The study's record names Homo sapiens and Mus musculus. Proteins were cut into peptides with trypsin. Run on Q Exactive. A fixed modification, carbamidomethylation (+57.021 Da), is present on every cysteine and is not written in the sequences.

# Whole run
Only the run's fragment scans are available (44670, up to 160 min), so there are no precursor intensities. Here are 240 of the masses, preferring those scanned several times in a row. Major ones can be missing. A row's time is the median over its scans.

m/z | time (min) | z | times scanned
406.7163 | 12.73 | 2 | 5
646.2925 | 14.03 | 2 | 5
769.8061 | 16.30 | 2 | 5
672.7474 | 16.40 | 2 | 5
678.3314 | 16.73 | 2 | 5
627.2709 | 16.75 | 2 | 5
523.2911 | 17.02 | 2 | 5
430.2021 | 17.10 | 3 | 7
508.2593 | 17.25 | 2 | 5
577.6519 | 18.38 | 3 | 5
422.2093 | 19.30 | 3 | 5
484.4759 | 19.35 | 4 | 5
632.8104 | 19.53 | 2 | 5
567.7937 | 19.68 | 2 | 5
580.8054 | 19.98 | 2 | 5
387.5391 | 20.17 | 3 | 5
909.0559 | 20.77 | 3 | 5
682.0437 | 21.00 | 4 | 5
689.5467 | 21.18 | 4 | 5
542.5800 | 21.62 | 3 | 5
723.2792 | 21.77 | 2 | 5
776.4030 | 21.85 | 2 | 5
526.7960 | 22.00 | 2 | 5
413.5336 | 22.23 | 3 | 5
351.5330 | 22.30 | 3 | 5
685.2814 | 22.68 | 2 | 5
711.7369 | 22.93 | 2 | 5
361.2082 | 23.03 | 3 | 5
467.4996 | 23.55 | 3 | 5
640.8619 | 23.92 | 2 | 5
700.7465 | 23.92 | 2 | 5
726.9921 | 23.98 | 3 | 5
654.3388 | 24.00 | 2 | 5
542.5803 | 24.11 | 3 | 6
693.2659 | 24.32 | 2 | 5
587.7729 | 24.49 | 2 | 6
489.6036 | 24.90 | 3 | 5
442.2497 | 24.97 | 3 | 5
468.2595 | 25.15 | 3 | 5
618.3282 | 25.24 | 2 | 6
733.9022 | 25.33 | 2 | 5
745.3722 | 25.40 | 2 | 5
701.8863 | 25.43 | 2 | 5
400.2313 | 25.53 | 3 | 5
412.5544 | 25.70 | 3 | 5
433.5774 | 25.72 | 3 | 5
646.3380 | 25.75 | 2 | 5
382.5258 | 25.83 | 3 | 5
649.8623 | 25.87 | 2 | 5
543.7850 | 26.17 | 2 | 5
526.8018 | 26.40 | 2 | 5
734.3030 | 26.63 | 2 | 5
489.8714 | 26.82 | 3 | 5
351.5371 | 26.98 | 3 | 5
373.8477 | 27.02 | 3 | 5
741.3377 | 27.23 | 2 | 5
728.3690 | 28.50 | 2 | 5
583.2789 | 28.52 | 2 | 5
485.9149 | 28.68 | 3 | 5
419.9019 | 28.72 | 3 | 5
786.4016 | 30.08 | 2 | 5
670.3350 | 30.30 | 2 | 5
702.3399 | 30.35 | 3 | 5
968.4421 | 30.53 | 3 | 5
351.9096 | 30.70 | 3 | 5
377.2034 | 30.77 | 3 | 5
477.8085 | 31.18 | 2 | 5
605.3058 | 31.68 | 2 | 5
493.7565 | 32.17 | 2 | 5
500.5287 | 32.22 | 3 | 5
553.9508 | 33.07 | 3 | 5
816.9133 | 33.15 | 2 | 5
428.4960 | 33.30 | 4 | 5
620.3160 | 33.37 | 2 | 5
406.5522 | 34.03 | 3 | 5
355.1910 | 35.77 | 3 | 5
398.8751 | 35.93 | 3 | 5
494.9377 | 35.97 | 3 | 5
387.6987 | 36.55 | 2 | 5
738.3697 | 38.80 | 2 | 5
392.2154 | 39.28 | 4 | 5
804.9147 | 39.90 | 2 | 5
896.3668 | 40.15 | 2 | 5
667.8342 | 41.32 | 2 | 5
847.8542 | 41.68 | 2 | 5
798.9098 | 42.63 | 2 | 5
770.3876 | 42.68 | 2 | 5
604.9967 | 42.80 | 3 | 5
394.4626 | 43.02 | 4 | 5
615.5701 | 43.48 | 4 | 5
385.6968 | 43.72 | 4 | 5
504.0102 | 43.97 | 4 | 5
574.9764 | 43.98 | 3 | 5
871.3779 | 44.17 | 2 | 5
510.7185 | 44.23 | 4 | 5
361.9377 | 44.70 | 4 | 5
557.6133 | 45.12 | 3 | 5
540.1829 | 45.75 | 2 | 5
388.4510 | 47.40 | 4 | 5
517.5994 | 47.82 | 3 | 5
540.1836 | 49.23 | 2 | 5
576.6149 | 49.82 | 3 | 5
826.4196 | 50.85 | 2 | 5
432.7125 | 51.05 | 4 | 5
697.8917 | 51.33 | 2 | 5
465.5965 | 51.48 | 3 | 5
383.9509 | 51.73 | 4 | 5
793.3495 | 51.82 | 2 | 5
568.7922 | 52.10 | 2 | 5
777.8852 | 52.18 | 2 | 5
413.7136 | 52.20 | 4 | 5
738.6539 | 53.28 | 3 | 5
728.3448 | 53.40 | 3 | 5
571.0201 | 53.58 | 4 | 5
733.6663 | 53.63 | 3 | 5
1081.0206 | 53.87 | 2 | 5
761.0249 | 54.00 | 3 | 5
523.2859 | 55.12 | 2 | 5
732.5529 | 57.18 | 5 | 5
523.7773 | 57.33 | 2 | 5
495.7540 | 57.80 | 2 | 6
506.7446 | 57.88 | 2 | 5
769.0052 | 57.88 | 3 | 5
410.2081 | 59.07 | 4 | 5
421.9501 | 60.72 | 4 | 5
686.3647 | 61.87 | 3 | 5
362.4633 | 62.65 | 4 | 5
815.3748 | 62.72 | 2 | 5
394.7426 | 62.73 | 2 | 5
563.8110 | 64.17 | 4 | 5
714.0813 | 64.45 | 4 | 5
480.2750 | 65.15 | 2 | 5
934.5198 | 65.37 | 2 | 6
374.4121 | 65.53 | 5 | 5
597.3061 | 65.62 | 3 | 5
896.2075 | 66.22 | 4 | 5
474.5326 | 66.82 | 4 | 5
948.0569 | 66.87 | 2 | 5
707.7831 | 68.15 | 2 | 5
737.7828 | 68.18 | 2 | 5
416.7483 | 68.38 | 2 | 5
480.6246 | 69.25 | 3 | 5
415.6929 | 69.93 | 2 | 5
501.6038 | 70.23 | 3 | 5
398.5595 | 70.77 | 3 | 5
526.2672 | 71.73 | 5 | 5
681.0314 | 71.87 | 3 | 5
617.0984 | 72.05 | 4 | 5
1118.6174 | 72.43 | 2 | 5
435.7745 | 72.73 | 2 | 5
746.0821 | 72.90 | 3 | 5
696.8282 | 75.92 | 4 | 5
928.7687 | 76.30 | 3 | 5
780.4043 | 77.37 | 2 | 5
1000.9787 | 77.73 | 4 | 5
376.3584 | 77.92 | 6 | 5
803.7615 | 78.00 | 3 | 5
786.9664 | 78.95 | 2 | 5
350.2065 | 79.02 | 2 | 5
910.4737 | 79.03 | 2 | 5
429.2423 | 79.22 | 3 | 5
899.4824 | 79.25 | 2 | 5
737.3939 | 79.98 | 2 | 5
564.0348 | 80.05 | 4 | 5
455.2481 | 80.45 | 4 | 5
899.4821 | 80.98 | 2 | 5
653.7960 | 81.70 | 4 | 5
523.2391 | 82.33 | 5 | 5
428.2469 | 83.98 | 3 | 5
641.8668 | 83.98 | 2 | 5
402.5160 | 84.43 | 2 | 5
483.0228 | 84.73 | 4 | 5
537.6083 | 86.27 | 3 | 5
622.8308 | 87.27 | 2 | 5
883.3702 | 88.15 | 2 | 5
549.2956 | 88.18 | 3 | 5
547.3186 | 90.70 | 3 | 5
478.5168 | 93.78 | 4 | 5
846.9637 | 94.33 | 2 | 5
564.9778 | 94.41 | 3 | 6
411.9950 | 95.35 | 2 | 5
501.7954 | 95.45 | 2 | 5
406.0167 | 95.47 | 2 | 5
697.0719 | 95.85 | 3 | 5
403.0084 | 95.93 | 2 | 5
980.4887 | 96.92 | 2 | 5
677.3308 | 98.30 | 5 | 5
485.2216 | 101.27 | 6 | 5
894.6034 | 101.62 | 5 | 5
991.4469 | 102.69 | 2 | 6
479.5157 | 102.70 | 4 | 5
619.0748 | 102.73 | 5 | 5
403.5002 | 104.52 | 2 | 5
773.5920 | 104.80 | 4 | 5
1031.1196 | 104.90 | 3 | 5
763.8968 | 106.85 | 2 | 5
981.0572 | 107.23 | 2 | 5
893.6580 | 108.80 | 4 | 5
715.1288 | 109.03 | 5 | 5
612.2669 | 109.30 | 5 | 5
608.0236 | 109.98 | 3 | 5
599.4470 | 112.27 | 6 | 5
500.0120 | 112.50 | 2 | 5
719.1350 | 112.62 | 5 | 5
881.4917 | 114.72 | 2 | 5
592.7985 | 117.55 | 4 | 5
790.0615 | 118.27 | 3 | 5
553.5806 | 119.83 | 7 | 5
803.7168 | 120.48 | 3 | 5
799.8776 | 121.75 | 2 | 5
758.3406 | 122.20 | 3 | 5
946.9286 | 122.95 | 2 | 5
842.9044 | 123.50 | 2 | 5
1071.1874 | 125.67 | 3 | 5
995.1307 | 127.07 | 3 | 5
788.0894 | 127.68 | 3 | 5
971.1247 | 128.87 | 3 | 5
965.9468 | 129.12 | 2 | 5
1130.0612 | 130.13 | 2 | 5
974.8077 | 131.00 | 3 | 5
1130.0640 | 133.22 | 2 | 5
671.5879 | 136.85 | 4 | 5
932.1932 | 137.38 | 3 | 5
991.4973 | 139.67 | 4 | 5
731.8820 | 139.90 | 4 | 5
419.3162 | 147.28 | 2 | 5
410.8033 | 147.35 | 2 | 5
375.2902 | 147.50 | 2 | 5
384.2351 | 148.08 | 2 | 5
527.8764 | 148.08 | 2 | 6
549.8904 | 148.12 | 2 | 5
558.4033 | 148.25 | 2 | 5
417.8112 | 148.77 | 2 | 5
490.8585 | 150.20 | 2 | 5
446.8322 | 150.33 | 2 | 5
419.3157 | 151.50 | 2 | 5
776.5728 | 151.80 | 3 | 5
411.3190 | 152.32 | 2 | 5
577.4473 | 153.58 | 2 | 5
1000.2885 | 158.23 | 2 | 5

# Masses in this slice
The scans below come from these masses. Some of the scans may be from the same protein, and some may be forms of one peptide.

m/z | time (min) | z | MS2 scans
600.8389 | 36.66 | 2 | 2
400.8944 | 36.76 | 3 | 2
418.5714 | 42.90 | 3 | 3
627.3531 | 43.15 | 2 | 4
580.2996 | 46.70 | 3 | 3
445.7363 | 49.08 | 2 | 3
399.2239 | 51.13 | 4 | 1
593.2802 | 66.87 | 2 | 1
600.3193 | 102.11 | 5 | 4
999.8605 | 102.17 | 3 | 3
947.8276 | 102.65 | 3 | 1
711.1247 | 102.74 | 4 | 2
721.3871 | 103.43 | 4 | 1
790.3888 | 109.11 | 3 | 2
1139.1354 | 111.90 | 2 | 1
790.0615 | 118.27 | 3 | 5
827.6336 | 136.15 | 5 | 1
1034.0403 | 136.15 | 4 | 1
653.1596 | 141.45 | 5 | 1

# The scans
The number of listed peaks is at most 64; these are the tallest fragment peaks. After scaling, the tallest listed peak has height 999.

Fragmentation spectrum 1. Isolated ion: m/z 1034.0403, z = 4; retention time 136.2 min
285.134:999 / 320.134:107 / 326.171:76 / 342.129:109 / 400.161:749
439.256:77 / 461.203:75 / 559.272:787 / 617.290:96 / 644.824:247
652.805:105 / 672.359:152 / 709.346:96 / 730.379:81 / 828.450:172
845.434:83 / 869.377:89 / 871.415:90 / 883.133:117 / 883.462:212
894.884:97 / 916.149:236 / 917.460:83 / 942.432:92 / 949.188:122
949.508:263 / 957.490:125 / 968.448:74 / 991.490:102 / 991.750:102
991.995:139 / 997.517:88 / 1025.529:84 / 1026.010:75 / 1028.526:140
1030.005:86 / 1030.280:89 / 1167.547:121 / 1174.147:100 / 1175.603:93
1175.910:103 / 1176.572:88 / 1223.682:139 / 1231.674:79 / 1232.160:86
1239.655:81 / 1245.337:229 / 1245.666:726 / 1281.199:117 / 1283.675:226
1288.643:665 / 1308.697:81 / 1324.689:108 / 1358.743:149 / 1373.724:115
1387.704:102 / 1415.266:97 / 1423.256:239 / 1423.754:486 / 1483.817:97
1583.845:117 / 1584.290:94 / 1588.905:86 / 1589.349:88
Matched peaks:
559.272  y5
672.359  y6 +I
828.450  y8 +GV
957.490  y9 +E
1028.526  y10 +A
1288.643  y12 +PY
644.824  y12++
1387.704  y13 +V
1358.743  y25++
1415.266  y26++ +L
1483.817  y27++ +H
1245.337  y35+++
1283.675  y36+++ +D
285.134  b2 +FH
400.161  b3 +D
869.377  b8
968.448  b9 +V
1167.547  b11 +AQ
652.805  b12++ +H
709.346  b13++ +L
845.434  b23+++
883.133  b24+++ +I
1373.724  b25++ +V
916.149  b25+++
1423.256  b26++ +V
326.171  int(IPD)
342.129  int(PDE)
461.203  int(PYAE)
617.290  int(PYAEGV)
883.462  b24+++ 13C
1245.666  y35+++ 13C
1423.754  b26++ 13C
Call: FHDPDSAVVAQHLTNTVFVDRALIVVPYAEGVIPDEAK
Match probability: 90%
From: Serine/arginine-rich splicing factor 11 (SRSF11, Q05519)

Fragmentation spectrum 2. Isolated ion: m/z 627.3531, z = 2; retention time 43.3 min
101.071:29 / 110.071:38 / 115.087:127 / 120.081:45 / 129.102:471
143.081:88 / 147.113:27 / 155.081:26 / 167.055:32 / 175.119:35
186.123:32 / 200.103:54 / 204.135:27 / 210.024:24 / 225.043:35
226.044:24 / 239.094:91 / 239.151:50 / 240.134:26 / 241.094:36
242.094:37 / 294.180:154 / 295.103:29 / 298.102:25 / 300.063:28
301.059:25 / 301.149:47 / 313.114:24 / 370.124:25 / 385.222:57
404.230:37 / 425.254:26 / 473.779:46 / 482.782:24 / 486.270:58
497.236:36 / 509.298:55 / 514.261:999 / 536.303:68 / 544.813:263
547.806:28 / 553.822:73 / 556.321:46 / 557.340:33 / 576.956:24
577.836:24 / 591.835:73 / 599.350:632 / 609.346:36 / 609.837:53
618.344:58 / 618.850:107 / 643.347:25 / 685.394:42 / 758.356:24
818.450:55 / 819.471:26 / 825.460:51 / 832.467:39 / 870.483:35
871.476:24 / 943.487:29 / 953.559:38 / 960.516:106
Matched peaks:
294.180  y2 +KF
825.460  y6
953.559  y7 +K
556.321  y9++ +GT
591.835  y10++ +A
143.081  b2 +AA
200.103  b3 +G
301.149  b4 +T
557.340  b6 +KK
685.394  b7 +Q
832.467  b8 +F
960.516  b9 +Q
544.813  b10++ +K
404.230  y3-H2O
547.806  y9-NH3++
943.487  b9-NH3
536.303  b10-NH3++
115.087  a2
618.344  precursor-H2O++
101.071  immonium Q
120.081  immonium F
Call: AAGTKKQFQKF
Match probability: 99%
From: Small ribosomal subunit protein uS17 (RPS11, P62280)

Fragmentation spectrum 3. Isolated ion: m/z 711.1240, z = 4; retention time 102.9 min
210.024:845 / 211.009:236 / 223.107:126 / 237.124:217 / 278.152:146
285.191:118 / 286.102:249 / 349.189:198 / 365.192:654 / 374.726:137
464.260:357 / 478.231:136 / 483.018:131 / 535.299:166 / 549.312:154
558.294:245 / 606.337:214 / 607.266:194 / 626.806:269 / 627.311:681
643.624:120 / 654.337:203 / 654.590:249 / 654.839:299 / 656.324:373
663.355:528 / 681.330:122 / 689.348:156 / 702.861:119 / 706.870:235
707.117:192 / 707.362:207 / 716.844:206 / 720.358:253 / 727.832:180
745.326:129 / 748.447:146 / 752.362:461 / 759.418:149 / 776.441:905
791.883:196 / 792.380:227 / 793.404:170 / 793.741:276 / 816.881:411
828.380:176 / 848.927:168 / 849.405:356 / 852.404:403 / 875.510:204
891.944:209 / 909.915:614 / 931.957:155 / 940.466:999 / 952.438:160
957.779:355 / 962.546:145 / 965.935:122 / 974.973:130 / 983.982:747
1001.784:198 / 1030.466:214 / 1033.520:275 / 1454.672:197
Matched peaks:
278.152  y2 +MK
349.189  y3 +A
478.231  y4 +E
607.266  y5 +E
720.358  y6 +I
849.405  y7 +E
626.806  y11++
1454.672  y13 +SD
727.832  y13++
791.883  y14++ +K
891.944  y16++ +SL
940.466  y17++ +P
627.311  y17+++
983.982  y18++ +S
656.324  y18+++
1033.520  y19++ +V
689.348  y19+++
793.404  y23+++
654.337  y25++++ +HV
365.192  b3 +LNH
464.260  b4 +V
535.299  b5 +A
606.337  b6 +A
663.355  b7 +G
776.441  b8 +L
875.510  b9 +V
962.546  b10 +S
931.957  y17-NH3++
974.973  y18-H2O++
759.418  b8-NH3
748.447  a8
706.870  precursor-NH3++++
654.590  y25++++ 13C
654.839  y25++++ 13C2
707.117  precursor-NH3++++ 13C
707.362  precursor-NH3++++ 13C2
792.380  y14++ 13C
793.741  y23+++ 13C
Call: LNHVAAGLVSPSLKSDTSSKEIEEAMK
Match probability: 99%
From: Serine/arginine-rich splicing factor 11 (SRSF11, Q05519)

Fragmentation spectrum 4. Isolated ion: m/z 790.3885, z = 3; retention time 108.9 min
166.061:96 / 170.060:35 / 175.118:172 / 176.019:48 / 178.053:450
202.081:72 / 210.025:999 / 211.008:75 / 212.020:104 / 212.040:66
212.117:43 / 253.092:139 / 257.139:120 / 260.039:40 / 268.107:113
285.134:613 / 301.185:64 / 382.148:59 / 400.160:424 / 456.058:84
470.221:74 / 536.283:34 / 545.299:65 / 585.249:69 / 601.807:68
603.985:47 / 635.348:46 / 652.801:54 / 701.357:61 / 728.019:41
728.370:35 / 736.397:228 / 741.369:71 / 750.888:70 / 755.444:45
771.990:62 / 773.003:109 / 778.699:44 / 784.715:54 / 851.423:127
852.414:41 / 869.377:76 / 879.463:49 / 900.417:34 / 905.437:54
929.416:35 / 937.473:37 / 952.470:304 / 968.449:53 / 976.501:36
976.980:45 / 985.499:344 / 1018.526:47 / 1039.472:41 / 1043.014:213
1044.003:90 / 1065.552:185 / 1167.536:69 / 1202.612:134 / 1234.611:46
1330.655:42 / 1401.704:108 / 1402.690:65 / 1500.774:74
Compared with scan 1, this peptide measures about 1763.99 Da lighter. Recurring here: scan 1's b2, b3, b8, b9, b11 and b12++.
Matched peaks:
175.118  y1 +R
536.283  y4 +FVD
635.348  y5 +V
736.397  y6 +T
851.423  y7 +N[Deamidated]
952.470  y8 +T
1065.552  y9 +L
1202.612  y10 +H
601.807  y10++
1401.704  y12 +AQ
701.357  y12++
1500.774  y13 +V
750.888  y13++
879.463  y16++ +SAV
985.499  y18++ +PD
1043.014  y19++ +D
285.134  b2 +FH
400.160  b3 +D
869.377  b8
968.449  b9 +V
1039.472  b10 +A
1167.536  b11 +Q
652.801  b12++ +H
976.501  y18-H2O++
976.980  y18-NH3++
382.148  b3-H2O
257.139  a2
784.715  precursor-NH3+++
253.092  int(HD)
470.221  int(PDSAV)
Call: FHDPDSAVVAQHLTN[Deamidated]TVFVDR
Match probability: 99%
From: Serine/arginine-rich splicing factor 11 (SRSF11, Q05519)

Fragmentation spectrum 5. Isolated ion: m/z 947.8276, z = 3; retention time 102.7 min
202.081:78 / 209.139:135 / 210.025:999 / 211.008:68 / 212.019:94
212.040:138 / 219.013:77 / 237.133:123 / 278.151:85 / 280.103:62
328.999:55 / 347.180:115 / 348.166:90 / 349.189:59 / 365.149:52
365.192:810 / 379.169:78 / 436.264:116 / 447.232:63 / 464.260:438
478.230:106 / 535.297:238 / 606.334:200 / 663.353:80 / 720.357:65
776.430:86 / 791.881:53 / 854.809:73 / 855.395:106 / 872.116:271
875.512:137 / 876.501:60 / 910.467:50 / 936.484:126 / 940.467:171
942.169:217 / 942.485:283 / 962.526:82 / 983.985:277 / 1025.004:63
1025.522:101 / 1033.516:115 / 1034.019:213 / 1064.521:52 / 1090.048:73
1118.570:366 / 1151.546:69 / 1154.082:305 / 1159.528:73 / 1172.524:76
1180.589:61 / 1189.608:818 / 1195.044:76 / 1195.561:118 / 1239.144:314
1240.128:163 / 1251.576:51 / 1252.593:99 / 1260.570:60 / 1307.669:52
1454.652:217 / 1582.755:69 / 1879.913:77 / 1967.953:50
Same neutral mass as scan 3, in a different charge state and at about the same time. Recurring here: that scan's y3, y4, y6, y13, y14++, y17++, y18++ and y19++.
Matched peaks:
278.151  y2 +MK
349.189  y3 +A
478.230  y4 +E
720.357  y6 +IE
1064.521  y9 +SKE
1151.546  y10 +S
1252.593  y11 +T
1454.652  y13 +SD
1582.755  y14 +K
791.881  y14++
1879.913  y17 +PSL
940.467  y17++
983.985  y18++ +S
1033.516  y19++ +V
1090.048  y20++ +L
1118.570  y21++ +G
1154.082  y22++ +A
1189.608  y23++ +A
1239.144  y24++ +V
1307.669  y25++ +H
872.116  y25+++
365.192  b3 +LNH
464.260  b4 +V
535.297  b5 +A
606.334  b6 +A
663.353  b7 +G
776.430  b8 +L
875.512  b9 +V
962.526  b10 +S
1025.004  y19-NH3++
1180.589  y23-H2O++
347.180  b3-H2O
348.166  b3-NH3
447.232  b4-NH3
436.264  a4
209.139  int(HV-CO)
237.133  int(HV)
1034.019  y19++ 13C
Call: LNHVAAGLVSPSLKSDTSSKEIEEAMK
Match probability: 99%
From: Serine/arginine-rich splicing factor 11 (SRSF11, Q05519)

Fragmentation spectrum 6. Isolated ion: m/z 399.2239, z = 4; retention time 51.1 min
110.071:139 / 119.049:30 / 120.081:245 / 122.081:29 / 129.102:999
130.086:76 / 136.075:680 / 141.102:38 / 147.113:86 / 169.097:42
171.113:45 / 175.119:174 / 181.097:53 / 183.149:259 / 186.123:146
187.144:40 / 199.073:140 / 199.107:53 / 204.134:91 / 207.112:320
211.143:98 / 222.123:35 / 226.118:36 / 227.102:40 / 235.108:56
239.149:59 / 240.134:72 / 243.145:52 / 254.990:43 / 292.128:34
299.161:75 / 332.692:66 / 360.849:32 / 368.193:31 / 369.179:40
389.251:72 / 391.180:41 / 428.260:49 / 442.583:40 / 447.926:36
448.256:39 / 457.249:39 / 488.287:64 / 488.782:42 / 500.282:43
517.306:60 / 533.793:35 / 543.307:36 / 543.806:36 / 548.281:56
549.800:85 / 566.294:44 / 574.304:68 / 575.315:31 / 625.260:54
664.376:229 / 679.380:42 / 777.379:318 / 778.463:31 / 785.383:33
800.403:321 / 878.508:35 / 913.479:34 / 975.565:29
Matched peaks:
147.113  y1 +K
389.251  y3 +NK
517.306  y4 +Q
664.376  y5 +F
332.692  y5++
878.508  y7 +TI
975.565  y8 +P
488.287  y8++
235.108  b2 +AY
129.102  y1-H2O
130.086  y1-NH3
500.282  y4-NH3
543.307  y9-H2O++
543.806  y9-NH3++
913.479  b8-NH3
207.112  a2
548.281  int(YQKQ)
120.081  immonium F
136.075  immonium Y
Call: AYQKQPTIFQNKK
Match probability: 99%
From: Small ribosomal subunit protein uS17 (RPS11, P62280)

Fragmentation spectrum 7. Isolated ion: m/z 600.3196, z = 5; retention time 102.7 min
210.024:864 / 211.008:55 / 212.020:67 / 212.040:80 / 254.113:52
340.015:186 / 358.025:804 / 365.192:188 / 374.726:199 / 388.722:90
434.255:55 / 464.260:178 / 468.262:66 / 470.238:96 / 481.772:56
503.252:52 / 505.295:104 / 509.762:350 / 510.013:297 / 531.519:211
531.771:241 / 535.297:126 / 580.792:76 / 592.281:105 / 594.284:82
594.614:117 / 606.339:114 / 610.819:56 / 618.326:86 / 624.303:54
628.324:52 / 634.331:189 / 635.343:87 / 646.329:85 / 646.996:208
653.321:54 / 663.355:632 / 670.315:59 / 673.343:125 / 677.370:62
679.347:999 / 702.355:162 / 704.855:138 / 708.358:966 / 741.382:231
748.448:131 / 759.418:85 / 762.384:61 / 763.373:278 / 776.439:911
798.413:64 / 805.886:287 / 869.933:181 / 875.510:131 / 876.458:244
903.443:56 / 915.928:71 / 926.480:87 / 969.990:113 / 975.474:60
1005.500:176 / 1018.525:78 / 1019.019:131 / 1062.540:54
Compared with scan 3, this peptide measures about 156.09 Da heavier. The peaks in common include scan 3's b3, b4, b5, b6, b7, b8 and b9. Shifted by that mass: that scan's y2 to 434.255 (y3 here), y3 to 505.295 (y4 here), y4 to 634.331 (y5 here), y5 to 763.373 (y6 here), y6 to 876.458 (y7 here).
Matched peaks:
434.255  y3 +MKR
505.295  y4 +A
634.331  y5 +E
763.373  y6 +E
876.458  y7 +I
1005.500  y8 +E
503.252  y8++
610.819  y10++ +SK
704.855  y12++ +TS
470.238  y12+++
805.886  y14++ +SD
869.933  y15++ +K
926.480  y16++ +L
969.990  y17++ +S
646.996  y17+++
1018.525  y18++ +P
679.347  y18+++
708.358  y19+++ +S
741.382  y20+++ +V
365.192  b3 +LNH
464.260  b4 +V
535.297  b5 +A
606.339  b6 +A
663.355  b7 +G
776.439  b8 +L
388.722  b8++
875.510  b9 +V
481.772  b10++ +S
646.329  b7-NH3
759.418  b8-NH3
748.448  a8
628.324  int(PSLKSD)
1019.019  y18++ 13C
Call: LNHVAAGLVSPSLKSDTSSKEIEEAMKR
Match probability: 99%
From: Serine/arginine-rich splicing factor 11 (SRSF11, Q05519)

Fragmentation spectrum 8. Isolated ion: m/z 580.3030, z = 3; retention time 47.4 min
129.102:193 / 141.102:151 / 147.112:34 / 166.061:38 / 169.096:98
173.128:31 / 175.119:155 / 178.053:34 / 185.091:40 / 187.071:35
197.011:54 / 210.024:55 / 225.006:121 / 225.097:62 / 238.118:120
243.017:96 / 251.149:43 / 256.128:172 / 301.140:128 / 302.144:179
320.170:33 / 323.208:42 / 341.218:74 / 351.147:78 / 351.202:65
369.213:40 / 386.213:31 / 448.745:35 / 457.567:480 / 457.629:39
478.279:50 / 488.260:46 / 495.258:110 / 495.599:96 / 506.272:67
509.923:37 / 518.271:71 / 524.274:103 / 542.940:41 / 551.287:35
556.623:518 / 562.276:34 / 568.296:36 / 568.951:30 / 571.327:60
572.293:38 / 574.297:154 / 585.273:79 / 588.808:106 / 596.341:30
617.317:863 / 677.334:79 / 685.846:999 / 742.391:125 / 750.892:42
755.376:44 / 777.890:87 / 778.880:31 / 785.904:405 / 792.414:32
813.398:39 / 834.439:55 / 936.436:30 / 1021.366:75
Matched peaks:
175.119  y1 +R
588.808  y13++
617.317  y14++ +G
685.846  y15++ +H
742.391  y16++ +I
495.258  y16+++
785.904  y17++ +S
524.274  y17+++
556.623  y18+++ +P
169.096  b2 +AP
256.128  b3 +S
369.213  b4 +I
506.272  b5 +H
551.287  y12-H2O++
677.334  y15-NH3++
238.118  b3-H2O
351.202  b4-H2O
488.260  b5-H2O
141.102  a2
341.218  a4
478.279  a5
574.297  precursor-H2O+++
185.091  int(PS)
251.149  int(IH)
Call: APSIHGGSGGRGVSVSSAR
Match probability: 90%
From: Keratin, type I cytoskeletal 19 (KRT19, P08727) (or a close relative)

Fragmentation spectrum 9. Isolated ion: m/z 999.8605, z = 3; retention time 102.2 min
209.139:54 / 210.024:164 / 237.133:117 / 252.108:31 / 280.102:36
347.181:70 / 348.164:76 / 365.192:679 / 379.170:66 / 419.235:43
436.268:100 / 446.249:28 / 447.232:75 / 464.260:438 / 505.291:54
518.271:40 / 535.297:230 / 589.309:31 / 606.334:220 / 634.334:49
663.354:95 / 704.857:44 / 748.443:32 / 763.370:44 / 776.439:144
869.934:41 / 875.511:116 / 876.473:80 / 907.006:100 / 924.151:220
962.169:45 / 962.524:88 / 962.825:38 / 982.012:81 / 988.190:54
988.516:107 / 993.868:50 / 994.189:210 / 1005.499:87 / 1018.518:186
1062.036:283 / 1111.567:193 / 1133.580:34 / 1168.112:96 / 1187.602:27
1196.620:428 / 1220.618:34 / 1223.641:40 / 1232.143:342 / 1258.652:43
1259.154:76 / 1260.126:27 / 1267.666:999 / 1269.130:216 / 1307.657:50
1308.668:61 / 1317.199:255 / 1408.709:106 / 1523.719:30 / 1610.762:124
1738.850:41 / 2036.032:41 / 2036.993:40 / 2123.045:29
The same neutral mass as scan 7, in a different charge state and at about the same time. Recurring here: that scan's b9, y4, y5, y6, y8, y12++, y15++ and y18++.
Matched peaks:
505.291  y4
634.334  y5 +E
763.370  y6 +E
1005.499  y8 +EI
1133.580  y9 +K
1220.618  y10 +S
1307.657  y11 +S
1408.709  y12 +T
704.857  y12++
1523.719  y13 +D
1610.762  y14 +S
1738.850  y15 +K
869.934  y15++
2036.032  y18 +PSL
1018.518  y18++
2123.045  y19 +S
1062.036  y19++
1111.567  y20++ +V
1168.112  y21++ +L
1196.620  y22++ +G
1232.143  y23++ +A
1267.666  y24++ +A
1317.199  y25++ +V
924.151  y26+++ +H
962.169  y27+++ +N
365.192  b3 +LNH
464.260  b4 +V
535.297  b5 +A
606.334  b6 +A
663.354  b7 +G
776.439  b8 +L
875.511  b9 +V
1187.602  y22-H2O++
1223.641  y23-NH3++
1258.652  y24-H2O++
1259.154  y24-NH3++
1308.668  y25-NH3++
347.181  b3-H2O
348.164  b3-NH3
446.249  b4-H2O
447.232  b4-NH3
518.271  b5-NH3
589.309  b6-NH3
988.516  b20-NH3++
436.268  a4
748.443  a8
993.868  precursor-H2O+++
994.189  precursor-NH3+++
209.139  int(HV-CO)
237.133  int(HV)
252.108  int(NH)
Call: LNHVAAGLVSPSLKSDTSSKEIEEAMKR
Match probability: 98%
From: Serine/arginine-rich splicing factor 11 (SRSF11, Q05519)

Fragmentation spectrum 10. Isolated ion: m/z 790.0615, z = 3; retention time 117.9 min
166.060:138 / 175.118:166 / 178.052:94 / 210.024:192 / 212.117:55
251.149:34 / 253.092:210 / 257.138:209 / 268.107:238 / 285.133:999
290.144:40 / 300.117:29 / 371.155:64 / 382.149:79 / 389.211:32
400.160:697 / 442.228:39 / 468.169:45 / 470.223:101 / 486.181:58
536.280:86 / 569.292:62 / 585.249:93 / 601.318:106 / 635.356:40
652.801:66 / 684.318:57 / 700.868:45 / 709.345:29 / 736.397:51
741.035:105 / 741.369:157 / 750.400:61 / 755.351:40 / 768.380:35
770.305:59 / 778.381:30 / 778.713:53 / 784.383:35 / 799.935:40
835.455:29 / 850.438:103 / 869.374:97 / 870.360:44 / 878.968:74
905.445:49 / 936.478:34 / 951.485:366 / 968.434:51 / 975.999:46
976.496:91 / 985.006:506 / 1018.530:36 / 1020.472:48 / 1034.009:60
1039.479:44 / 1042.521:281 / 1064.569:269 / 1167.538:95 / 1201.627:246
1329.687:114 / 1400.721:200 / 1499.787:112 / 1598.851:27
Compared with scan 4, the neutral mass is about 0.98 Da lighter. Shared peaks include that scan's b8, b9, b10, b11, b12++, y1, y4 and y6. Moved by the same mass, divided by the ion's charge: scan 4's y7 to 850.438, y8 to 951.485, y9 to 1064.569, y10 to 1201.627, y10++ to 601.318.
Matched peaks:
175.118  y1 +R
290.144  y2 +D
389.211  y3 +V
536.280  y4 +F
736.397  y6 +TV
850.438  y7 +N
951.485  y8 +T
1064.569  y9 +L
1201.627  y10 +H
601.318  y10++
1329.687  y11 +Q
1400.721  y12 +A
700.868  y12++
1499.787  y13 +V
750.400  y13++
1598.851  y14 +V
799.935  y14++
835.455  y15++ +A
878.968  y16++ +S
936.478  y17++ +D
985.006  y18++ +P
1042.521  y19++ +D
741.035  y20+++ +H
285.133  b2 +FH
400.160  b3 +D
770.305  b7
869.374  b8 +V
968.434  b9 +V
1039.479  b10 +A
1167.538  b11 +Q
652.801  b12++ +H
709.345  b13++ +L
975.999  y18-H2O++
976.496  y18-NH3++
1034.009  y19-NH3++
382.149  b3-H2O
257.138  a2
784.383  precursor-NH3+++
251.149  int(HL)
253.092  int(HD)
300.117  int(PDS)
371.155  int(PDSA)
470.223  int(PDSAV)
569.292  int(PDSAVV)
741.369  y20+++ 13C
Call: FHDPDSAVVAQHLTNTVFVDR
Match probability: 99%
From: Serine/arginine-rich splicing factor 11 (SRSF11, Q05519)

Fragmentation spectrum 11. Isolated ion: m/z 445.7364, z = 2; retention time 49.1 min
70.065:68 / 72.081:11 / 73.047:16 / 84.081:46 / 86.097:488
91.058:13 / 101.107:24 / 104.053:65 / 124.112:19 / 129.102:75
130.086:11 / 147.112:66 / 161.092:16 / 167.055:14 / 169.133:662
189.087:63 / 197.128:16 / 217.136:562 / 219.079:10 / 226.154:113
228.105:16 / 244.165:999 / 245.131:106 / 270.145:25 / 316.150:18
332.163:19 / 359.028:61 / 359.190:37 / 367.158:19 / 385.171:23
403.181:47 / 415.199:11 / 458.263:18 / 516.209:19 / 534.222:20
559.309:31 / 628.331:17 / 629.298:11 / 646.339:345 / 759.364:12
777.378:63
Matched peaks:
147.112  y1 +K
244.165  y2 +P
359.190  y3 +D
458.263  y4 +V
559.309  y5 +T
646.339  y6 +S
777.378  y7 +M
245.131  b2 +LM
332.163  b3 +S
129.102  y1-H2O
130.086  y1-NH3
226.154  y2-H2O
628.331  y6-H2O
759.364  y7-H2O
415.199  b4-H2O
629.298  b6-H2O
217.136  a2
161.092  int(ST-CO)
189.087  int(ST)
219.079  int(MS)
316.150  int(TVD)
403.181  int(STVD)
70.065  immonium P
72.081  immonium V
84.081  immonium K-NH3
86.097  immonium L/I
101.107  immonium K
104.053  immonium M
Call: LMSTVDPK
Match probability: 99%
From: Serine/arginine-rich splicing factor 11 (SRSF11, Q05519)

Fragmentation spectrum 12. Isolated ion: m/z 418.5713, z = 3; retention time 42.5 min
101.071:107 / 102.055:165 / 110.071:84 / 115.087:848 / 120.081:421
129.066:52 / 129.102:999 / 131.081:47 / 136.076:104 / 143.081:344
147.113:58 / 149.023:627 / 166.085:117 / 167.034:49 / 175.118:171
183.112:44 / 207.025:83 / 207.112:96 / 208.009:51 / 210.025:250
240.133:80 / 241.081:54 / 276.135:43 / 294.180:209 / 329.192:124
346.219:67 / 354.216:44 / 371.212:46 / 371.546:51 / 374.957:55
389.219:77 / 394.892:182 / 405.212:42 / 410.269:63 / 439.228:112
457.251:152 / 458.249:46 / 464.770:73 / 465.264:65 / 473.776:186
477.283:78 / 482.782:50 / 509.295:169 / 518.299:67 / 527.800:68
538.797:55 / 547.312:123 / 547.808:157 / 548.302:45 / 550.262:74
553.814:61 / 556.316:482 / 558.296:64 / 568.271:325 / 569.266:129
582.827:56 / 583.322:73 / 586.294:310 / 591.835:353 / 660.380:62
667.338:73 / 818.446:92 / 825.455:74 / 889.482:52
Same neutral mass as scan 2, at another charge. The peaks in common include that scan's b2, y2, y6, y9++ and y10++.
Matched peaks:
166.085  y1 +F
294.180  y2 +K
825.455  y6
477.283  y7++ +K
527.800  y8++ +T
556.316  y9++ +G
371.212  y9+++
591.835  y10++ +A
394.892  y10+++
143.081  b2 +AA
405.212  y3-NH3
547.312  y9-H2O++
547.808  y9-NH3++
582.827  y10-H2O++
583.322  y10-NH3++
115.087  a2
101.071  immonium Q
120.081  immonium F
371.546  y9+++ 13C
Call: AAGTKKQFQKF
Match probability: 99%
From: Small ribosomal subunit protein uS17 (RPS11, P62280)

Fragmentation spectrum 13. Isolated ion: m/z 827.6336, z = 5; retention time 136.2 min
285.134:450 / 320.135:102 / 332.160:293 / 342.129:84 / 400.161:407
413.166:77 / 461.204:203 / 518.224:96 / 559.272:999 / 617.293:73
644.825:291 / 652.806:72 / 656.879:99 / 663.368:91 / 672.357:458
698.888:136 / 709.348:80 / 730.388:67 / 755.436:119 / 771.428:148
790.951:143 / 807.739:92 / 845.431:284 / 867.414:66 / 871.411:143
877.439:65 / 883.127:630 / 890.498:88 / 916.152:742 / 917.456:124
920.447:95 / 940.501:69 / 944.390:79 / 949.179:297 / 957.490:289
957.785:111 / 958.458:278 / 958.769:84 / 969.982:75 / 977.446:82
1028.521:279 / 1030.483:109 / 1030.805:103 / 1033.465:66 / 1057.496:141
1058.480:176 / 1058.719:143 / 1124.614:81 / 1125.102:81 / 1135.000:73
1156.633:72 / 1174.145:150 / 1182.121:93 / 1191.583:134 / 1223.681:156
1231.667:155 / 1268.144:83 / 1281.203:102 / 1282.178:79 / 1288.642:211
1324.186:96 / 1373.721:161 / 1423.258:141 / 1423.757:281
Matched peaks:
559.272  y5
672.357  y6 +I
771.428  y7 +V
957.490  y9 +EG
1028.521  y10 +A
1191.583  y11 +Y
1288.642  y12 +P
644.825  y12++
285.134  b2 +FH
400.161  b3 +D
652.806  b12++
709.348  b13++ +L
867.414  b16++ +TNT
807.739  b22+++
845.431  b23+++ +L
1324.186  b24++ +I
883.127  b24+++
1373.721  b25++ +V
916.152  b25+++
1423.258  b26++ +V
949.179  b26+++
332.160  int(PYA)
342.129  int(PDE)
413.166  int(PDEA)
461.204  int(PYAE)
518.224  int(PYAEG)
617.293  int(PYAEGV)
1423.757  b26++ 13C
Call: FHDPDSAVVAQHLTNTVFVDRALIVVPYAEGVIPDEAK via the M+1 peak
Match probability: 90%
From: Serine/arginine-rich splicing factor 11 (SRSF11, Q05519)

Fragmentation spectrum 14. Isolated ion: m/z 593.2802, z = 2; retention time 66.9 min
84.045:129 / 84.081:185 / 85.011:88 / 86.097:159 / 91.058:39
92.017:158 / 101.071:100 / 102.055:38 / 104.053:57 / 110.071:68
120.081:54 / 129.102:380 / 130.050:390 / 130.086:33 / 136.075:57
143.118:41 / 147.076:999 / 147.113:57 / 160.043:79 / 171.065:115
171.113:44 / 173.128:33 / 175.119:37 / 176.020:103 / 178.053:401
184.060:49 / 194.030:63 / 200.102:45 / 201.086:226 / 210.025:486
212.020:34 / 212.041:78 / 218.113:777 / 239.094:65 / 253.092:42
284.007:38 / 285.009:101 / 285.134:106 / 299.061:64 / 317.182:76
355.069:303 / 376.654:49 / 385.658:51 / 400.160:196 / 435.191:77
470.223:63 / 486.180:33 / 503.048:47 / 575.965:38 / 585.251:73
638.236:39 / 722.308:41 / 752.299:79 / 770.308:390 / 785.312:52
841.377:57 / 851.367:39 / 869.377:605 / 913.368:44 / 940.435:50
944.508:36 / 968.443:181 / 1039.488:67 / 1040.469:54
Compared with scan 10, the neutral mass is about 1182.62 Da lighter. The peaks in common include scan 10's b2, b3, b7, b8, b9 and b10. Shifted by that mass: that scan's y11 to 147.076 (y1 here).
Matched peaks:
147.076  y1 +Q
218.113  y2 +A
317.182  y3 +V
285.134  b2 +FH
400.160  b3 +D
770.308  b7
385.658  b7++
869.377  b8 +V
435.191  b8++
968.443  b9 +V
1039.488  b10 +A
130.050  y1-NH3
200.102  y2-H2O
201.086  y2-NH3
752.299  b7-H2O
376.654  b7-H2O++
851.367  b8-H2O
841.377  a8
143.118  int(AV-CO)
171.113  int(AV)
253.092  int(HD)
470.223  int(PDSAV)
84.045  immonium Q-NH3
101.071  immonium Q
110.071  immonium H
120.081  immonium F
Call: FHDPDSAVVAQ
Match probability: 99%
From: Serine/arginine-rich splicing factor 11 (SRSF11, Q05519)

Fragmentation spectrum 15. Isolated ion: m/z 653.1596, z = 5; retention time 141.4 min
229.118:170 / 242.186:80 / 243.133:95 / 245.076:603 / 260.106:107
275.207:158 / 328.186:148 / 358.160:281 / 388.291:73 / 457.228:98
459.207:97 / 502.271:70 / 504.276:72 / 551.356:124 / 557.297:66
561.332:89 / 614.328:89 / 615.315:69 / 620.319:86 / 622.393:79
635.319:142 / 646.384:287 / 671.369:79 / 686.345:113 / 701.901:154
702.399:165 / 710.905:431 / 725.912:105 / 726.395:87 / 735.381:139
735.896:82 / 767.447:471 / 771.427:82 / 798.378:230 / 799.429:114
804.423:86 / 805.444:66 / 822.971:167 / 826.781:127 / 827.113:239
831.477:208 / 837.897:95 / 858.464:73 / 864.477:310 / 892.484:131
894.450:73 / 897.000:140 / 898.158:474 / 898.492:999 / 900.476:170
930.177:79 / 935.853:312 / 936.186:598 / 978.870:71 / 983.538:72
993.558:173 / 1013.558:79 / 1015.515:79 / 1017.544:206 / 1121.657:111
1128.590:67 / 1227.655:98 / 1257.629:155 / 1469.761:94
Matched peaks:
275.207  y2 +KK
388.291  y3 +L
551.356  y4 +Y
622.393  y5 +A
993.558  y8 +EEL
1121.657  y9 +K
561.332  y9++
646.384  y11++ +GL
710.905  y12++ +E
767.447  y13++ +I
831.477  y14++ +Q
897.000  y15++ +M
826.781  y21+++
864.477  y22+++ +L
898.158  y23+++ +T
935.853  y24+++ +L
978.870  y25+++ +E
328.186  b3 +VLD
457.228  b4 +E
1227.655  b11
614.328  b11++
701.901  y12-H2O++
702.399  y12-NH3++
822.971  y14-NH3++
726.395  b13-H2O++
229.118  int(LD)
242.186  int(LK)
243.133  int(EL)
245.076  int(DE)
260.106  int(MQ)
358.160  int(LDE)
459.207  int(DELT)
827.113  y21+++ 13C
898.492  y23+++ 13C
936.186  y24+++ 13C
Call: VLDELTLARTDLEMQIEGLKEELAYLKK
Match probability: 99%
From: Keratin, type I cytoskeletal 19 (KRT19, P08727) (or a close relative)

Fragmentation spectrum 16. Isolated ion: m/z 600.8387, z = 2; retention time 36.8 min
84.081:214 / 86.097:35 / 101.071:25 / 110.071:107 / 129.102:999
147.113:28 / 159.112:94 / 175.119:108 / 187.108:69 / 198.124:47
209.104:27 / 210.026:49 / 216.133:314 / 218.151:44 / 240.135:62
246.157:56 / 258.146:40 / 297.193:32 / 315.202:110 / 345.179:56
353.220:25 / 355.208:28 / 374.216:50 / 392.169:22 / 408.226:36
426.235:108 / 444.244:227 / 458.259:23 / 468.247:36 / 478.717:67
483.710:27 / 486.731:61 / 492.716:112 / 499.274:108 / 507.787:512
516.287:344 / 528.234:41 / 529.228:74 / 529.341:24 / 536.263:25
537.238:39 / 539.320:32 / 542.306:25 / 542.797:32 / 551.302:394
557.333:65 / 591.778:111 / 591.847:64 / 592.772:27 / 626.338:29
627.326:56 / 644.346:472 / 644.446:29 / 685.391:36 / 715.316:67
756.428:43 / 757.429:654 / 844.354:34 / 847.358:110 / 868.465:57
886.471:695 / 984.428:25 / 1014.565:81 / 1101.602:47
Matched peaks:
175.119  y1 +R
516.287  y4 +INN
644.346  y5 +Q
757.429  y6 +L
258.146  b3 +SLG
345.179  b4 +S
444.244  b5 +V
557.333  b6 +L
685.391  b7 +Q
627.326  y5-NH3
240.135  b3-H2O
426.235  b5-H2O
539.320  b6-H2O
86.097  immonium L/I
101.071  immonium Q
Call: SLGSVLQINNR
Match probability: 75%

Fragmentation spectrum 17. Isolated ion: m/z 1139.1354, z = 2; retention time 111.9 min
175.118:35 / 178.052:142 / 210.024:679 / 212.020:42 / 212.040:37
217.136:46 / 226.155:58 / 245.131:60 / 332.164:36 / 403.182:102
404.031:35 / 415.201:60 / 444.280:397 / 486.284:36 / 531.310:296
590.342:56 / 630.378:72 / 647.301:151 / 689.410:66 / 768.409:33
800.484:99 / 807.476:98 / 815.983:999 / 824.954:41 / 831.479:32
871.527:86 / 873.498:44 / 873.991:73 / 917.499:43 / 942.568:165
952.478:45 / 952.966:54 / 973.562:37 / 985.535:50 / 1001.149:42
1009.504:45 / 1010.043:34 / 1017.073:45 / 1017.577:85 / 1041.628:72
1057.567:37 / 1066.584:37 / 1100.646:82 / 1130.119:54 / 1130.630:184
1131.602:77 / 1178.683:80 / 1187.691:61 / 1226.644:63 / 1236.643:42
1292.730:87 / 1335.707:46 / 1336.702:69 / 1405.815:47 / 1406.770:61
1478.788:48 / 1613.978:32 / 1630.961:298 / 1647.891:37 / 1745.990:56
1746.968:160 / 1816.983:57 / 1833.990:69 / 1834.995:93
Relative to scan 11, the neutral mass is about 1386.80 Da heavier. Shared peaks include scan 11's b2 and b3. Moved by the same mass: scan 11's y2 to 1630.961 (y16 here), y3 to 1745.990 (y17 here).
Matched peaks:
444.280  y4
531.310  y5 +S
630.378  y6 +V
800.484  y8 +GL
871.527  y9 +A
942.568  y10 +A
1041.628  y11 +V
1178.683  y12 +H
1292.730  y13 +N
1405.815  y14 +L
1630.961  y16 +PK
815.983  y16++
1745.990  y17 +D
873.498  y17++
973.562  y19++ +TV
1017.073  y20++ +S
245.131  b2 +LM
332.164  b3 +S
647.301  b6 +TVD
985.535  b9 +PKL
1236.643  b11 +NH
1335.707  b12 +V
1647.891  b16
1746.968  b17 +V
873.991  b17++
1833.990  b18 +S
917.499  b18++
807.476  y16-NH3++
415.201  b4-H2O
1816.983  b18-NH3
1057.567  b21-NH3++
217.136  a2
1130.119  precursor-H2O++
1130.630  precursor-NH3++
226.155  int(PK)
403.182  int(STVD)
590.342  int(PKLNH)
689.410  int(PKLNHV)
1017.577  y20++ 13C
1336.702  b12 13C
1834.995  b18 13C
Call: LMSTVDPKLNHVAAGLVSPSLK
Match probability: 99%
From: Serine/arginine-rich splicing factor 11 (SRSF11, Q05519)

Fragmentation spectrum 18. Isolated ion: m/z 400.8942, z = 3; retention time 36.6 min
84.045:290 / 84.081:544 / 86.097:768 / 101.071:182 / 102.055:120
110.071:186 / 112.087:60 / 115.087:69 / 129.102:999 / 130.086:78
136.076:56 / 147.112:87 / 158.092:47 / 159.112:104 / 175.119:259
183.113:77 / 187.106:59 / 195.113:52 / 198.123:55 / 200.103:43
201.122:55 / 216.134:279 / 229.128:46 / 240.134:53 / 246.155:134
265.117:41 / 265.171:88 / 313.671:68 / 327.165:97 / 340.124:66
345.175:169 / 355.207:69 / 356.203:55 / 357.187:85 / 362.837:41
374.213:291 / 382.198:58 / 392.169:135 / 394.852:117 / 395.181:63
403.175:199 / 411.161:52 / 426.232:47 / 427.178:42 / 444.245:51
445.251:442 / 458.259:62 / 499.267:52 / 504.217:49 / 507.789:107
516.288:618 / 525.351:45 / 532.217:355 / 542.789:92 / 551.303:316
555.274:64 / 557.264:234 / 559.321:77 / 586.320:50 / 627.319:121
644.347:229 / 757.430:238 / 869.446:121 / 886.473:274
Matched peaks:
175.119  y1 +R
516.288  y4 +INN
757.430  y6 +QL
201.122  b2 +SL
345.175  b4 +GS
444.245  b5 +V
158.092  y1-NH3
183.113  b2-H2O
240.134  b3-H2O
327.165  b4-H2O
426.232  b5-H2O
555.274  b6-NH3
84.045  immonium Q-NH3
86.097  immonium L/I
101.071  immonium Q
112.087  immonium R-NH3
Call: SLGSVQLINNR
Match probability: 90%
Close rivals: SLGSVLQINNR [10%]
The peaks leave doubt about the order of one residue pair.
From: Putative ATP-dependent DNA helicase DDX12 (DDX12P, Q92771)
Another precursor seems to contribute: RMDEISDHAK/3 at m/z 401.19, with y1 147.112, y3 355.207, b3 403.175, b4 532.217, y5 557.264

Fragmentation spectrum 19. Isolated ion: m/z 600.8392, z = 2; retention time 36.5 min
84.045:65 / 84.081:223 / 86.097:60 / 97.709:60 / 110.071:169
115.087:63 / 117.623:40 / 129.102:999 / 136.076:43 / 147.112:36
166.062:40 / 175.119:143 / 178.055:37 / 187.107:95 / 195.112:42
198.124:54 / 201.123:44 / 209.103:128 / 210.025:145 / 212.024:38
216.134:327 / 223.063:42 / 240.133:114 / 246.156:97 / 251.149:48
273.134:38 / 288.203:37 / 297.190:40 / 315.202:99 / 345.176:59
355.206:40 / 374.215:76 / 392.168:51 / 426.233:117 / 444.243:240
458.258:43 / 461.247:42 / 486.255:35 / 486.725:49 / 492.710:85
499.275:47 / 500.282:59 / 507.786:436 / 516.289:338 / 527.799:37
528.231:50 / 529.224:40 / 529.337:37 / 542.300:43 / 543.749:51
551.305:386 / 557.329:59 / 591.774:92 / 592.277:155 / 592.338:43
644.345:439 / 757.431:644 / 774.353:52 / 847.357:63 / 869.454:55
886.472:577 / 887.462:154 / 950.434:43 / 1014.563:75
Matched peaks:
175.119  y1 +R
516.289  y4 +INN
644.345  y5 +Q
757.431  y6 +L
201.123  b2 +SL
345.176  b4 +GS
444.243  b5 +V
557.329  b6 +L
240.133  b3-H2O
426.233  b5-H2O
529.337  a6
84.045  immonium Q-NH3
86.097  immonium L/I
Call: SLGSVLQINNR
Match probability: 45%
Close rivals: SLGSVQLINNR [30%]
The peaks leave doubt about the order of one residue pair.

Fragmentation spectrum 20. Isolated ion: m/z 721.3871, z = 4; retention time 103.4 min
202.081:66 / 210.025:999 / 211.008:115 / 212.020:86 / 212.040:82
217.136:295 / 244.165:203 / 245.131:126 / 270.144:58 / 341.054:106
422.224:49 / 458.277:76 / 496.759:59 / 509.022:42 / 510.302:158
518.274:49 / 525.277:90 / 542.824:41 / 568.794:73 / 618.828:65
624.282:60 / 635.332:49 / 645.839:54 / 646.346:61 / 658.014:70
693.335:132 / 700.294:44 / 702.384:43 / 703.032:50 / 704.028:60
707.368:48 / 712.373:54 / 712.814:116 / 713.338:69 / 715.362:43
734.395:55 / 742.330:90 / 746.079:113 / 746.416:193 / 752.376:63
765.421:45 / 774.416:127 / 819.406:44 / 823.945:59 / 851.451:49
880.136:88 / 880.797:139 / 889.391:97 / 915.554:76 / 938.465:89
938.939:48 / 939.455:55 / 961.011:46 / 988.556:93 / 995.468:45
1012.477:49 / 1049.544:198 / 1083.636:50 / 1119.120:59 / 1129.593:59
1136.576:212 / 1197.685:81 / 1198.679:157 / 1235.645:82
Compared with scan 17, this peptide measures about 605.26 Da heavier. Recurring here: scan 17's b2. Shifted by that mass: scan 17's y4 to 1049.544 (y10 here), y5 to 1136.576 (y11 here), y6 to 1235.645 (y12 here).
Matched peaks:
422.224  y4
624.282  y6 +SD
752.376  y7 +K
1049.544  y10 +PSL
525.277  y10++
1136.576  y11 +S
568.794  y11++
1235.645  y12 +V
774.416  y16++
823.945  y17++ +V
746.079  y22+++
880.136  y26+++
245.131  b2 +LM
618.828  b11++
217.136  a2
746.416  y22+++ 13C
Call: LMSTVDPKLNHVAAGLVSPSLKSDTSSK
Match probability: 90%
From: Serine/arginine-rich splicing factor 11 (SRSF11, Q05519)

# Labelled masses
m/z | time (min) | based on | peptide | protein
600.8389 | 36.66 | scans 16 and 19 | SLGSVLQINNR (uncertain) | -
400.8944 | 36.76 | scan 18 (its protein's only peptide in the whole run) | SLGSVQLINNR | DDX12P (rests on one peptide)
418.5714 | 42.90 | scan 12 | AAGTKKQFQKF | RPS11
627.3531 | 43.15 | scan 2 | AAGTKKQFQKF | RPS11
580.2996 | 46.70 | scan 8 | APSIHGGSGGRGVSVSSAR | KRT19 (or a close relative)
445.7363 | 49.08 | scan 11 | LMSTVDPK | SRSF11
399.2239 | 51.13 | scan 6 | AYQKQPTIFQNKK | RPS11
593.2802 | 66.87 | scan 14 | FHDPDSAVVAQ | SRSF11
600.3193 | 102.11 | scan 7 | LNHVAAGLVSPSLKSDTSSKEIEEAMKR | SRSF11
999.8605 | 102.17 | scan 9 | LNHVAAGLVSPSLKSDTSSKEIEEAMKR | SRSF11
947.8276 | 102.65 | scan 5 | LNHVAAGLVSPSLKSDTSSKEIEEAMK | SRSF11
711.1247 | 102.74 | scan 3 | LNHVAAGLVSPSLKSDTSSKEIEEAMK | SRSF11
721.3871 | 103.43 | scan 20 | LMSTVDPKLNHVAAGLVSPSLKSDTSSK | SRSF11
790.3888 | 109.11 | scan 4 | FHDPDSAVVAQHLTN[Deamidated]TVFVDR | SRSF11
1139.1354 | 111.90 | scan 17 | LMSTVDPKLNHVAAGLVSPSLK | SRSF11
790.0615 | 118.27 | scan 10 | FHDPDSAVVAQHLTNTVFVDR | SRSF11
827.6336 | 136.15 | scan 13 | FHDPDSAVVAQHLTNTVFVDRALIVVPYAEGVIPDEAK via the M+1 peak | SRSF11
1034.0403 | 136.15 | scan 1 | FHDPDSAVVAQHLTNTVFVDRALIVVPYAEGVIPDEAK | SRSF11
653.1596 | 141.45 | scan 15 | VLDELTLARTDLEMQIEGLKEELAYLKK | KRT19 (or a close relative)

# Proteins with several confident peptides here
- Scans 1, 3, 4, 5, 7, 9, 10, 11, 13, 14, 17 and 20: 8 peptides of Serine/arginine-rich splicing factor 11 (SRSF11, Q05519). These scans cover residues 83-120 and 190-225 of its 484 residues.
- Scans 2, 6 and 12: 2 peptides of Small ribosomal subunit protein uS17 (RPS11, P62280). These scans cover residues 9-21 and 148-158 of its 158 residues.
- Scans 8 and 15: 2 peptides of Keratin, type I cytoskeletal 19 (KRT19, P08727). These scans cover residues 33-51 and 189-216 of its 400 residues.